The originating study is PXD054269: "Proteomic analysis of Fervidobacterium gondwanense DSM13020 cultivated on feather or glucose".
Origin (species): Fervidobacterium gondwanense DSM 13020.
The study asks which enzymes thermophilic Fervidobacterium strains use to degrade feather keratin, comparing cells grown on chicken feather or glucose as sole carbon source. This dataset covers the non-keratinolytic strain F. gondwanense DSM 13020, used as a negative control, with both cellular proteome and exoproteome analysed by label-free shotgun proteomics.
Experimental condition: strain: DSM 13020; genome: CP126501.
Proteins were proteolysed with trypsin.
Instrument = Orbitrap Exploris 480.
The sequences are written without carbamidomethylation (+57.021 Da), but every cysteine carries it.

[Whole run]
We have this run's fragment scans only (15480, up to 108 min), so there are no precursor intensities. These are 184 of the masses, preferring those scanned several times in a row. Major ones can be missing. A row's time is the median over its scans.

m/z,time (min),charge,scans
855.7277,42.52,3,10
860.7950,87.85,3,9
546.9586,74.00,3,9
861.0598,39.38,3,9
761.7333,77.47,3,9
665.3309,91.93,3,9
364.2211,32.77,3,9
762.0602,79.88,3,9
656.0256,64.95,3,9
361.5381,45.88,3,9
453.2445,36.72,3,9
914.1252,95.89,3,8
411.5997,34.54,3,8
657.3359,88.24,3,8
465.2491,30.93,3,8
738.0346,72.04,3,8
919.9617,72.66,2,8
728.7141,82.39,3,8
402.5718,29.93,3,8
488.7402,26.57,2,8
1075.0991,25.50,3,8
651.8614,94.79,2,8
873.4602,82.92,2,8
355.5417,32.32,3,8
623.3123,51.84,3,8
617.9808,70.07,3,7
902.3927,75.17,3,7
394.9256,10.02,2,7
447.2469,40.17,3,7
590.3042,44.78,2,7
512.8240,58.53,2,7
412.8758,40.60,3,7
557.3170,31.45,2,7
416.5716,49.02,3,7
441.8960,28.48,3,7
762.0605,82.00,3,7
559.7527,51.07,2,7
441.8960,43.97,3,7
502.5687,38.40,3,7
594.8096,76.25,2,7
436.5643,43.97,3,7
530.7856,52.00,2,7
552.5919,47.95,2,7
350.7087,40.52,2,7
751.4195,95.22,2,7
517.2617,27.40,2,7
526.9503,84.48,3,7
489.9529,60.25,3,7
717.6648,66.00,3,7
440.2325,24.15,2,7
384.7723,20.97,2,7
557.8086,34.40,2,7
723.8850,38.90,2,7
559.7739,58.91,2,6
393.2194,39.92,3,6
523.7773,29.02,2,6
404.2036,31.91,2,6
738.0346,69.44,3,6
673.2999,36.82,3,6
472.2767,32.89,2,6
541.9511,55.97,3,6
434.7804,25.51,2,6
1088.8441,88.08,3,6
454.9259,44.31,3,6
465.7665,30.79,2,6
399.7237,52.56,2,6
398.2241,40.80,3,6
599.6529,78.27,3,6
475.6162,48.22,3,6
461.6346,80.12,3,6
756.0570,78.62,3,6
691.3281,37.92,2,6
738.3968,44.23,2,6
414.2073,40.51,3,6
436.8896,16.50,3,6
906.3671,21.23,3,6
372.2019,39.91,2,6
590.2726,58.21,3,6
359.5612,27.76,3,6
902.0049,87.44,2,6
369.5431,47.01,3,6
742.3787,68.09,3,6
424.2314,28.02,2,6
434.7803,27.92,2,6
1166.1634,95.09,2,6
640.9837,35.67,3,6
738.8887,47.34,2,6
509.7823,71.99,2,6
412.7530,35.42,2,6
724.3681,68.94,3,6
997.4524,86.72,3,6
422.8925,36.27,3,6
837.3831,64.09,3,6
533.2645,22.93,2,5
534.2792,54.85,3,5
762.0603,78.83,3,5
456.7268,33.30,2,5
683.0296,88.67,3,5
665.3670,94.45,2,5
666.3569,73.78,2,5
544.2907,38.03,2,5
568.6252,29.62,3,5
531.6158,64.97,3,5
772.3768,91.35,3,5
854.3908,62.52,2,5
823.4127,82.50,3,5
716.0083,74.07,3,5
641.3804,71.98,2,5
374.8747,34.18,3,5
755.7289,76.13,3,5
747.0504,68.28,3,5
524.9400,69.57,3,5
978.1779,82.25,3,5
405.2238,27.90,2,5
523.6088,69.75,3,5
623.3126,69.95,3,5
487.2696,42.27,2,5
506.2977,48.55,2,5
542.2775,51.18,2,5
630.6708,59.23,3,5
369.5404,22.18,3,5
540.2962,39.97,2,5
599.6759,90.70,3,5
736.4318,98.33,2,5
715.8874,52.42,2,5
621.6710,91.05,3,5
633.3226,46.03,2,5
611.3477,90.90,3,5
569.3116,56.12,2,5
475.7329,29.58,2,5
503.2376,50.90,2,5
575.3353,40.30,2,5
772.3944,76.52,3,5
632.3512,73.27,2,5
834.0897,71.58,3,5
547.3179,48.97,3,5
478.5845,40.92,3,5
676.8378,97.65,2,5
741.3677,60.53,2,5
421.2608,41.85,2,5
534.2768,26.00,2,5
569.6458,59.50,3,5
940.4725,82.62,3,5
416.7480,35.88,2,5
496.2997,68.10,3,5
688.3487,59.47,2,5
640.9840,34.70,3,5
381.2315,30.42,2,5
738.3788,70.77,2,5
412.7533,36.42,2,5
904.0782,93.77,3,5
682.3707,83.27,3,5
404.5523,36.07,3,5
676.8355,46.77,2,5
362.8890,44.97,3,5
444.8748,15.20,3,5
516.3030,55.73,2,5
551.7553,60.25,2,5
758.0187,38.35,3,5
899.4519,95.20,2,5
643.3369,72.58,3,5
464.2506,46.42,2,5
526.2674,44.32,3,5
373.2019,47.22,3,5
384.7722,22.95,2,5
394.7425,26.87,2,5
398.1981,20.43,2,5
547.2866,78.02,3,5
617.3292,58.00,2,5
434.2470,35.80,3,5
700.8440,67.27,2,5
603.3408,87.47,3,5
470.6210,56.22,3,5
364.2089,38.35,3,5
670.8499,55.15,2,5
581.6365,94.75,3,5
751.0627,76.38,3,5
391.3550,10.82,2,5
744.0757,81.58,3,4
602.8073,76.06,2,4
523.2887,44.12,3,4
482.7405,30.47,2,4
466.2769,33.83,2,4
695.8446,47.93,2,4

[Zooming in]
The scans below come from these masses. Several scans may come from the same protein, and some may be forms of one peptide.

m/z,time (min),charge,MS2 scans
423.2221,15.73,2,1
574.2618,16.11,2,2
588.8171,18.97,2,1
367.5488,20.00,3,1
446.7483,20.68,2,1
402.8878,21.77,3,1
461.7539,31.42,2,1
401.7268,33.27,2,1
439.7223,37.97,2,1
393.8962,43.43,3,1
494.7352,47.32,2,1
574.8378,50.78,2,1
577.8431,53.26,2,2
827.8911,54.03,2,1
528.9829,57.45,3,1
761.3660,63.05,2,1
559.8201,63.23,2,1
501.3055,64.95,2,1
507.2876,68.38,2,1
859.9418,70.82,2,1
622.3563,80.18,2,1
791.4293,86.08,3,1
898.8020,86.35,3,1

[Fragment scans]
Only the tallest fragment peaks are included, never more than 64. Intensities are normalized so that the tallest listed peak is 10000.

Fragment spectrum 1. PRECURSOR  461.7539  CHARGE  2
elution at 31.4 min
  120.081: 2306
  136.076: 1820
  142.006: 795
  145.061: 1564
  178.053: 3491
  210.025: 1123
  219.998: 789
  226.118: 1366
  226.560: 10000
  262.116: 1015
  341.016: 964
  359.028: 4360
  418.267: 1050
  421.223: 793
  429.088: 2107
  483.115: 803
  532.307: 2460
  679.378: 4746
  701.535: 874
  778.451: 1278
Best hit: GSVFNATVK
Probability: 0.99
Competing matches: none found
Protein: pullulanase (SAMN02745226_01918, A0A1M7TEW2)
Peak annotations: {"120.081": "F immonium", "145.061": "b(2)+", "226.118": "b(3)-H2O+", "418.267": "y(4)+", "532.307": "y(5)+", "679.378": "y(6)+", "778.451": "y(7)+"}

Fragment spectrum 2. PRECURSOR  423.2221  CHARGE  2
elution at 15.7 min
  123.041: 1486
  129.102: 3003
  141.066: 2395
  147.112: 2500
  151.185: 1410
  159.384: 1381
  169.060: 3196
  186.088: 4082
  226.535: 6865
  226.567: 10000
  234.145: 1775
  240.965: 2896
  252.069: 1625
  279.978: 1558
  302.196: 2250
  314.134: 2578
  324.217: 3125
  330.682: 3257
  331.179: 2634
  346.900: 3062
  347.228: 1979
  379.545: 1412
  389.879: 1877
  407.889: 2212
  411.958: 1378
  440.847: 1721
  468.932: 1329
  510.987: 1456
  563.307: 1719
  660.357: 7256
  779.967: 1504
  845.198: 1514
Best hit: ANPTDISK
Probability: 0.85
Competing matches: none found
Protein: pullulanase (SAMN02745226_01918, A0A1M7TEW2)
Peak annotations: {"129.102": "y(1)-H2O+", "147.112": "y(1)+", "169.060": "b(2)-NH3+", "186.088": "b(2)+", "234.145": "y(2)+", "314.134": "PTD internal", "330.682": "y(6)++", "347.228": "y(3)+", "563.307": "y(5)+", "660.357": "y(6)+"}

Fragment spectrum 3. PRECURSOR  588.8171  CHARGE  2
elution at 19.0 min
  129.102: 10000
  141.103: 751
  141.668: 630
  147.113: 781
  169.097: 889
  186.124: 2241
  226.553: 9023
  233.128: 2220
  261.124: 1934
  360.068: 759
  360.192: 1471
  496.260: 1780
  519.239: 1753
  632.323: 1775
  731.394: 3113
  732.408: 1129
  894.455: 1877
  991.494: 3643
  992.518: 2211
Best hit: GKPYVIDQEK
Probability: 0.99
Competing matches: none found
Protein: Iron-hydrogenase subunit beta (SAMN02745226_00747, A0A1M7SCM6)
Peak annotations: {"129.102": "y(1)-H2O+", "147.113": "y(1)+", "169.097": "b(2)-NH3+", "186.124": "b(2)+", "360.192": "PYV internal", "496.260": "y(8)++", "519.239": "y(4)+", "632.323": "y(5)+", "731.394": "y(6)+", "894.455": "y(7)+"}

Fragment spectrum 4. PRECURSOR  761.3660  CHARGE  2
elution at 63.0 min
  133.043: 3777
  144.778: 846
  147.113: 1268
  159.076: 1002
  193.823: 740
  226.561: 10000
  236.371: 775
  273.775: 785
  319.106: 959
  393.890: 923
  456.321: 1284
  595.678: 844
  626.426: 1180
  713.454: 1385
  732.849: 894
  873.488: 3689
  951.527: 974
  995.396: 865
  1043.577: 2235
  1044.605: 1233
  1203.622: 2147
Best hit: TGCCGLCSLGPLVK
Probability: 0.99
Competing matches: none found
Protein: Iron-hydrogenase subunit beta (SAMN02745226_00747, A0A1M7SCM6)
Peak annotations: {"133.043": "C(cam) immonium", "147.113": "y(1)+", "159.076": "b(2)+", "319.106": "b(3)+", "456.321": "y(4)+", "626.426": "y(6)+", "713.454": "y(7)+", "873.488": "y(8)+", "1043.577": "y(10)+", "1203.622": "y(11)+"}

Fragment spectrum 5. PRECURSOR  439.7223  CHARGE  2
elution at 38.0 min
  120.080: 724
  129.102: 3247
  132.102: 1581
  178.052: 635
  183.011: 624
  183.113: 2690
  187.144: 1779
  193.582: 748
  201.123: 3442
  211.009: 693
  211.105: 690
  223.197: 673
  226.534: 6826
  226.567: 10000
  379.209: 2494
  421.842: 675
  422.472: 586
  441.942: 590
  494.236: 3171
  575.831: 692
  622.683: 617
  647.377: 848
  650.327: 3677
Best hit: EVGVDGFR
Probability: 0.90
Competing matches: none found
Protein: Alpha-amylase (SAMN02745226_00350, A0A1M7RZ59)
Peak annotations: {"120.080": "F immonium", "201.123": "a(2)+", "211.105": "b(2)-H2O+", "379.209": "y(3)+", "494.236": "y(4)+", "650.327": "y(6)+"}

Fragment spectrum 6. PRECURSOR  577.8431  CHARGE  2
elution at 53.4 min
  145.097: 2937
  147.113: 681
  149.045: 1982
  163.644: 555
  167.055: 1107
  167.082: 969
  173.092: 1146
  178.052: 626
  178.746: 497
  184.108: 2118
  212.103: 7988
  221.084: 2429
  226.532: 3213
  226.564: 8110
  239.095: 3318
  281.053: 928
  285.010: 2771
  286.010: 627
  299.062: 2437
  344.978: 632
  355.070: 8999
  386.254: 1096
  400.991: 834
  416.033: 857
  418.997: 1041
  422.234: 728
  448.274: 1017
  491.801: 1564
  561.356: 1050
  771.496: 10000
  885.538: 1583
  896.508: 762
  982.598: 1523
Best hit: TAPNPIISTLK
Probability: 0.99
Competing matches: none found
Protein: Iron-hydrogenase subunit beta (SAMN02745226_00747, A0A1M7SCM6)
Peak annotations: {"145.097": "a(2)+", "147.113": "y(1)+", "173.092": "b(2)+", "386.254": "y(7)++", "448.274": "y(4)+", "491.801": "y(9)++", "561.356": "y(5)+", "771.496": "y(7)+", "885.538": "y(8)+", "982.598": "y(9)+"}

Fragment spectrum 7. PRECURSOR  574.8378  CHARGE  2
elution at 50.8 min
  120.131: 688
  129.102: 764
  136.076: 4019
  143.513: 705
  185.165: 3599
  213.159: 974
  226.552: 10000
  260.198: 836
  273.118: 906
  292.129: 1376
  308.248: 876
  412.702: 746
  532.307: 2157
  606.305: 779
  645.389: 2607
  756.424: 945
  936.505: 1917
Best hit: VLYQLSGQIK
Probability: 0.90
Competing matches: none found
Protein: pullulanase (SAMN02745226_01918, A0A1M7TEW2)
Peak annotations: {"129.102": "y(1)-H2O+", "136.076": "Y immonium", "185.165": "a(2)+", "213.159": "b(2)+", "260.198": "y(2)+", "273.118": "SGQ internal", "292.129": "YQ internal", "532.307": "y(5)+", "645.389": "y(6)+", "756.424": "y(7)-NH3+", "936.505": "y(8)+"}

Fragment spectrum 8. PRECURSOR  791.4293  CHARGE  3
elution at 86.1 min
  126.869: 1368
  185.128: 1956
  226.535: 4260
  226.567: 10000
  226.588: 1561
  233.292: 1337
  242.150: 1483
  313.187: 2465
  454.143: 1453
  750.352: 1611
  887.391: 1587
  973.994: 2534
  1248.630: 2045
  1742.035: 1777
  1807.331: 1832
Best hit: LAGAILLTSQGVTFLHGGQDFAR
Probability: 0.90
Competing matches: none found
Protein: pullulanase (SAMN02745226_01918, A0A1M7TEW2)
Peak annotations: {"185.128": "b(2)+", "242.150": "b(3)+", "313.187": "b(4)+", "750.352": "y(7)+"}

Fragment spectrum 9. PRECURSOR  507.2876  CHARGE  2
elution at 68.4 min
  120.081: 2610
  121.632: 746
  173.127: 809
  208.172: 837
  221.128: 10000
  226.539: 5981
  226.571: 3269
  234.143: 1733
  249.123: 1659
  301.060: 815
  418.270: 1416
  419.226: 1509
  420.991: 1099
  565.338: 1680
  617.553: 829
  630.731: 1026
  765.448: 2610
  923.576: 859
Best hit: TFTVFAISK
Probability: 0.85
Competing matches: none found
Protein: Alpha-amylase (SAMN02745226_00350, A0A1M7RZ59)
Peak annotations: {"120.081": "F immonium", "221.128": "a(2)+", "234.143": "y(2)+", "249.123": "b(2)+", "418.270": "y(4)+", "419.226": "TVFA internal", "565.338": "y(5)+", "765.448": "y(7)+"}

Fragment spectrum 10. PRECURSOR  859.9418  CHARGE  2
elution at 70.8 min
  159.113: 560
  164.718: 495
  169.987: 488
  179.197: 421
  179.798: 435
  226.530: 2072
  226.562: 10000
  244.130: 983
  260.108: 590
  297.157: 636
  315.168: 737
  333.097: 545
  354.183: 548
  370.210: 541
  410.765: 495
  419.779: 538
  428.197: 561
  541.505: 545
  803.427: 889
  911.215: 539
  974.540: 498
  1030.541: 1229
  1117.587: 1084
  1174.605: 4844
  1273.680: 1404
Best hit: SVGAMVGSGGIVAITEDR
Probability: 0.90
Competing matches: none found
Protein: Iron-hydrogenase subunit beta (SAMN02745226_00747, A0A1M7SCM6)
Peak annotations: {"159.113": "a(2)+", "244.130": "b(3)+", "260.108": "GAM internal", "297.157": "b(4)-H2O+", "315.168": "b(4)+", "428.197": "b(5)-H2O+", "803.427": "y(7)+", "1030.541": "y(10)+", "1117.587": "y(11)+", "1174.605": "y(12)+", "1273.680": "y(13)+"}

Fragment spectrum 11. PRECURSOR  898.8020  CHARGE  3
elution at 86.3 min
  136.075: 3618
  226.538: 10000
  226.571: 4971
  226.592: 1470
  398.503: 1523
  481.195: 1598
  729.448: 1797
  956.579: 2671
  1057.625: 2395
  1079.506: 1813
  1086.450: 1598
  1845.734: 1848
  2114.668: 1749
Best hit: TSYEPGTTLEPIYNATGGISSPIVVK
Probability: 0.60
Competing matches: none found
Protein: Alpha-amylase (SAMN02745226_00350, A0A1M7RZ59), if the peptide is right
Peak annotations: {"136.075": "Y immonium", "481.195": "b(4)+", "729.448": "y(7)+", "956.579": "y(10)+", "1057.625": "y(11)+", "1079.506": "b(10)+"}

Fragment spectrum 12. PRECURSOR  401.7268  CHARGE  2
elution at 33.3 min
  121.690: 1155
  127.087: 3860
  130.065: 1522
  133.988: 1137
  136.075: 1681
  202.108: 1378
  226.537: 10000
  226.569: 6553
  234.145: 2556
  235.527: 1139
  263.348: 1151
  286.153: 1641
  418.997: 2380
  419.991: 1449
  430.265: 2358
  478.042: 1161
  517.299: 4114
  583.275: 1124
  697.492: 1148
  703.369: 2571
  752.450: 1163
Best hit: VWSPVSK
Probability: 0.99
Competing matches: none found
Protein: pullulanase (SAMN02745226_01918, A0A1M7TEW2)
Peak annotations: {"234.145": "y(2)+", "286.153": "b(2)+", "430.265": "y(4)+", "517.299": "y(5)+", "703.369": "y(6)+"}

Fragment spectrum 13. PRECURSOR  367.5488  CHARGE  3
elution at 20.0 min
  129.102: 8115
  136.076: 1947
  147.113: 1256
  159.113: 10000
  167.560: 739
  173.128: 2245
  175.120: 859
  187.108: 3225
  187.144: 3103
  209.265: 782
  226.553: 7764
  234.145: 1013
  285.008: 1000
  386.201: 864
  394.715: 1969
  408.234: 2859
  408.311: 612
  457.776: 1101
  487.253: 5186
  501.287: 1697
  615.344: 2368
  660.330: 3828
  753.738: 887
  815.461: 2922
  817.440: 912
Best hit: VSVSIKPNEK
Probability: 0.99
Competing matches: none found
Protein: Alpha-amylase (SAMN02745226_00350, A0A1M7RZ59)
Peak annotations: {"129.102": "y(1)-H2O+", "147.113": "y(1)+", "159.113": "a(2)+", "187.108": "b(2)+", "408.234": "y(7)++", "487.253": "y(4)+", "501.287": "y(9)++", "615.344": "y(5)+", "815.461": "y(7)+"}

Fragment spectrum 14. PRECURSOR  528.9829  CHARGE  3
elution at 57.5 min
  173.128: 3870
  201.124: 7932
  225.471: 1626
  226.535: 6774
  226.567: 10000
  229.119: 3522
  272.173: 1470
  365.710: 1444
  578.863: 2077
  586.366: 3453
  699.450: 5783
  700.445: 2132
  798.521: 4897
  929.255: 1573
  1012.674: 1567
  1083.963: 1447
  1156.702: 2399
Best hit: VESIGSTLVISVKPR
Probability: 0.90
Competing matches: none found
Protein: Alpha-amylase (SAMN02745226_00350, A0A1M7RZ59)
Peak annotations: {"201.124": "a(2)+", "229.119": "b(2)+", "272.173": "y(2)+", "578.863": "y(11)++", "586.366": "y(5)+", "699.450": "y(6)+", "798.521": "y(7)+", "1156.702": "y(11)+"}

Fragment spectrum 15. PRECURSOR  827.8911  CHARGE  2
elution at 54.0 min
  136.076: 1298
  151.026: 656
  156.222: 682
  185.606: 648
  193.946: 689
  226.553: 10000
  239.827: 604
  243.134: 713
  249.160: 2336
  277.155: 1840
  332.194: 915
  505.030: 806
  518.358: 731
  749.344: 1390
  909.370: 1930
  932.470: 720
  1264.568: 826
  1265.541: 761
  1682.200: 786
Best hit: YILENICGGTSN[Deamidated]GQK
Probability: 0.85
Competing matches: none found
Protein: Iron-hydrogenase subunit beta (SAMN02745226_00747, A0A1M7SCM6)
Peak annotations: {"136.076": "Y immonium", "249.160": "a(2)+", "277.155": "b(2)+", "332.194": "y(3)+", "749.344": "y(8)+", "909.370": "y(9)+", "1265.541": "y(12)+"}

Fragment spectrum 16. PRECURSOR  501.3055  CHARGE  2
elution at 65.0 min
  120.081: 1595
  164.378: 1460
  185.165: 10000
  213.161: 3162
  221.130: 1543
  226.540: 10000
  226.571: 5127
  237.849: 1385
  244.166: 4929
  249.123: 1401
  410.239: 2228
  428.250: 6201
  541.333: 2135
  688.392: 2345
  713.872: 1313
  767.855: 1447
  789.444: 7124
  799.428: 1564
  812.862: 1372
Best hit: VLTFLPSPK
Probability: 0.99
Competing matches: none found
Protein: pullulanase (SAMN02745226_01918, A0A1M7TEW2)
Peak annotations: {"120.081": "F immonium", "185.165": "a(2)+", "213.161": "b(2)+", "221.130": "TF-CO internal", "244.166": "y(2)+", "249.123": "TF internal", "410.239": "y(4)-H2O+", "428.250": "y(4)+", "541.333": "y(5)+", "688.392": "y(6)+", "789.444": "y(7)+"}

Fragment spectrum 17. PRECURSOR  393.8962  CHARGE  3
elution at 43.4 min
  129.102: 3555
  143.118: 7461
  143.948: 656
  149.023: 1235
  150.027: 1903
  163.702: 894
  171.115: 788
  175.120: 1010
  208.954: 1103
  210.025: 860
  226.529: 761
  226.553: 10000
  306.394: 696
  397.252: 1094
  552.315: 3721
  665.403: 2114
Best hit: GITDKITYIR
Probability: 0.95
Competing matches: none found
Protein: Alpha-amylase (SAMN02745226_00350, A0A1M7RZ59)
Peak annotations: {"143.118": "a(2)+", "171.115": "b(2)+", "175.120": "y(1)+", "397.252": "y(6)++", "552.315": "y(4)+", "665.403": "y(5)+"}

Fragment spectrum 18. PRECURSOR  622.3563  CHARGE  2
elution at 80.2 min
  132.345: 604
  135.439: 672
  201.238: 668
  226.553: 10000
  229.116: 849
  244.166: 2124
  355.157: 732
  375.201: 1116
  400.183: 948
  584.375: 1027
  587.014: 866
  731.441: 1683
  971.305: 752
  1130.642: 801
Best hit: IDGNIFLNIPK
Probability: 0.99
Competing matches: none found
Protein: DUF5723 domain-containing protein (SAMN02745226_00395, A0A1M7S0X8)
Peak annotations: {"229.116": "b(2)+", "244.166": "y(2)+", "375.201": "NIF internal", "400.183": "b(4)+", "584.375": "y(5)+", "731.441": "y(6)+"}

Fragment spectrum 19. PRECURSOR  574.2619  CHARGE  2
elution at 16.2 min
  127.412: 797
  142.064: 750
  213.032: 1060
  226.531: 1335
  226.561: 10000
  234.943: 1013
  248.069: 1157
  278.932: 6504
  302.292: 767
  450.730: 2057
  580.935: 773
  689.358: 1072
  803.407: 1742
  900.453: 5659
Best hit: SCPNGAISGER
Probability: 0.90
Competing matches: none found
Protein: Iron-hydrogenase subunit beta (SAMN02745226_00747, A0A1M7SCM6)
Peak annotations: {"248.069": "b(2)+", "450.730": "y(9)++", "689.358": "y(7)+", "803.407": "y(8)+", "900.453": "y(9)+"}

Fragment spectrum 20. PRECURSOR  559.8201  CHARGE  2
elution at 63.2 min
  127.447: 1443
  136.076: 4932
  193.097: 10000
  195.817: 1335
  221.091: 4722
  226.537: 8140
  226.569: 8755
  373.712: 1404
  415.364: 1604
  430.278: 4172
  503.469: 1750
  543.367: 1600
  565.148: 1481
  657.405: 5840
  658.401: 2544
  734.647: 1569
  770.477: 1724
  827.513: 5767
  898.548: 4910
Best hit: GYAGLNLAIAR
Probability: 0.99
Competing matches: none found
Protein: DUF5723 domain-containing protein (SAMN02745226_00395, A0A1M7S0X8)
Peak annotations: {"136.076": "Y immonium", "193.097": "a(2)+", "221.091": "b(2)+", "430.278": "y(4)+", "543.367": "y(5)+", "657.405": "y(6)+", "827.513": "y(8)+", "898.548": "y(9)+"}

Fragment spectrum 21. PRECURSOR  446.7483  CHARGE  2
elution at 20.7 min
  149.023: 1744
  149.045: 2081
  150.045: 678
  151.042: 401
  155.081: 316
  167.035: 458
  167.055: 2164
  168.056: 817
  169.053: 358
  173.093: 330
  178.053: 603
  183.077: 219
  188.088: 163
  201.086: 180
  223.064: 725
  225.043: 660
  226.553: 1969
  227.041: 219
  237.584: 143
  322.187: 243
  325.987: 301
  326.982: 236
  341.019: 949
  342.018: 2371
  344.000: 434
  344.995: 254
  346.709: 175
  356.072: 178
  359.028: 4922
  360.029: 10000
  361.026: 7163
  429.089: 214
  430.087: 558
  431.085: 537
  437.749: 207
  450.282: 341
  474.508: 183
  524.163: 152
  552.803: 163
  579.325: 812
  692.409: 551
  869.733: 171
Best hit: EAIEFRK
Probability: 0.85
Competing matches: none found
Protein: Alpha-amylase (SAMN02745226_00350, A0A1M7RZ59)
Peak annotations: {"173.093": "a(2)+", "183.077": "b(2)-H2O+", "201.086": "b(2)+", "346.709": "y(5)++", "450.282": "y(3)+", "579.325": "y(4)+", "692.409": "y(5)+"}

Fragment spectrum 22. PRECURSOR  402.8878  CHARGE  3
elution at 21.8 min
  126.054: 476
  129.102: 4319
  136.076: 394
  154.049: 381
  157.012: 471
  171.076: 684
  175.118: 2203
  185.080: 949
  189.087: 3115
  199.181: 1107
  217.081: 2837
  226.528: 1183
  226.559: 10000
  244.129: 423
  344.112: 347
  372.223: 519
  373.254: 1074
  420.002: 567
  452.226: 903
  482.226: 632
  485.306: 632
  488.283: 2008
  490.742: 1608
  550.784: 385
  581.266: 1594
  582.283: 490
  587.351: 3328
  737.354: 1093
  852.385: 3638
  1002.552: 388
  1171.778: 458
Best hit: IIKDGVENYR
Probability: 0.99
Competing matches: none found
Protein: Iron-hydrogenase subunit beta (SAMN02745226_00747, A0A1M7SCM6)
Peak annotations: {"136.076": "Y immonium", "175.118": "y(1)+", "199.181": "a(2)+", "452.226": "y(3)+", "482.226": "y(8)-NH3++", "490.742": "y(8)++", "581.266": "y(4)+", "737.354": "y(6)+", "852.385": "y(7)+"}

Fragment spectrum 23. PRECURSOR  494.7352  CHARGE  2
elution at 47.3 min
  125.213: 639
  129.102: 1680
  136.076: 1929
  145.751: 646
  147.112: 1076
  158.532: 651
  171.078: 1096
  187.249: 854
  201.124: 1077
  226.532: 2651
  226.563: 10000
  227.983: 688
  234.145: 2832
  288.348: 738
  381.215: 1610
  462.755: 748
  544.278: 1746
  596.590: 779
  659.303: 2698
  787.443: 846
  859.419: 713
Best hit: ESLDYFSK
Probability: 0.99
Competing matches: none found
Protein: pullulanase (SAMN02745226_01918, A0A1M7TEW2)
Peak annotations: {"129.102": "y(1)-H2O+", "136.076": "Y immonium", "147.112": "y(1)+", "234.145": "y(2)+", "381.215": "y(3)+", "544.278": "y(4)+", "659.303": "y(5)+", "859.419": "y(7)+"}

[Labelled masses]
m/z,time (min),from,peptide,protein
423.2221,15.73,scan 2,ANPTDISK,pullulanase (A0A1M7TEW2)
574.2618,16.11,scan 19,SCPNGAISGER,Iron-hydrogenase subunit beta (A0A1M7SCM6)
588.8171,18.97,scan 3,GKPYVIDQEK,Iron-hydrogenase subunit beta (A0A1M7SCM6)
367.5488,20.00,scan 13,VSVSIKPNEK,Alpha-amylase (A0A1M7RZ59)
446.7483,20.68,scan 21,EAIEFRK,Alpha-amylase (A0A1M7RZ59)
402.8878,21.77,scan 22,IIKDGVENYR,Iron-hydrogenase subunit beta (A0A1M7SCM6)
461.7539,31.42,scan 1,GSVFNATVK,pullulanase (A0A1M7TEW2)
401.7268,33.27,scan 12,VWSPVSK,pullulanase (A0A1M7TEW2)
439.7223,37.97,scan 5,EVGVDGFR,Alpha-amylase (A0A1M7RZ59)
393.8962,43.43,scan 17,GITDKITYIR,Alpha-amylase (A0A1M7RZ59)
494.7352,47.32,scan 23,ESLDYFSK,pullulanase (A0A1M7TEW2)
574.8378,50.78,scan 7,VLYQLSGQIK,pullulanase (A0A1M7TEW2)
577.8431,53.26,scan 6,TAPNPIISTLK,Iron-hydrogenase subunit beta (A0A1M7SCM6)
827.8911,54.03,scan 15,YILENICGGTSN[Deamidated]GQK,Iron-hydrogenase subunit beta (A0A1M7SCM6)
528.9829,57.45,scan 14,VESIGSTLVISVKPR,Alpha-amylase (A0A1M7RZ59)
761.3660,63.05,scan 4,TGCCGLCSLGPLVK,Iron-hydrogenase subunit beta (A0A1M7SCM6)
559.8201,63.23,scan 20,GYAGLNLAIAR,DUF5723 domain-containing protein (A0A1M7S0X8)
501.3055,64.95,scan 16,VLTFLPSPK,pullulanase (A0A1M7TEW2)
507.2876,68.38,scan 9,TFTVFAISK,Alpha-amylase (A0A1M7RZ59)
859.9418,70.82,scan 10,SVGAMVGSGGIVAITEDR,Iron-hydrogenase subunit beta (A0A1M7SCM6)
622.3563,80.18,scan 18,IDGNIFLNIPK,DUF5723 domain-containing protein (A0A1M7S0X8)
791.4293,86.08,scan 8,LAGAILLTSQGVTFLHGGQDFAR,pullulanase (A0A1M7TEW2)
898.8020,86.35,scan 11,TSYEPGTTLEPIYNATGGISSPIVVK (uncertain),"Alpha-amylase (A0A1M7RZ59), if the peptide is right"

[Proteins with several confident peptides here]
- Scans 1, 2, 7, 8, 12, 16 and 23: 7 peptides of pullulanase (SAMN02745226_01918, A0A1M7TEW2). These scans cover residues 170-177, 238-244, 298-305, 598-606, 682-704, 761-769 and 819-828 of its 839 residues.
- Scans 3, 4, 6, 10, 15, 19 and 22: 7 peptides of Iron-hydrogenase subunit beta (SAMN02745226_00747, A0A1M7SCM6). These scans cover residues 82-95, 368-377, 412-426, 456-473, 542-552 and 593-613 of its 633 residues.
- Scans 5, 9, 13, 14, 17 and 21: 6 peptides of Alpha-amylase (SAMN02745226_00350, A0A1M7RZ59). These scans cover residues 81-90, 252-259, 435-441, 530-538, 550-559 and 677-691 of its 840 residues. Scan 11 may belong here too.
- Scans 18 and 20: 2 peptides of DUF5723 domain-containing protein (SAMN02745226_00395, A0A1M7S0X8). These scans cover residues 116-126 and 341-351 of its 409 residues.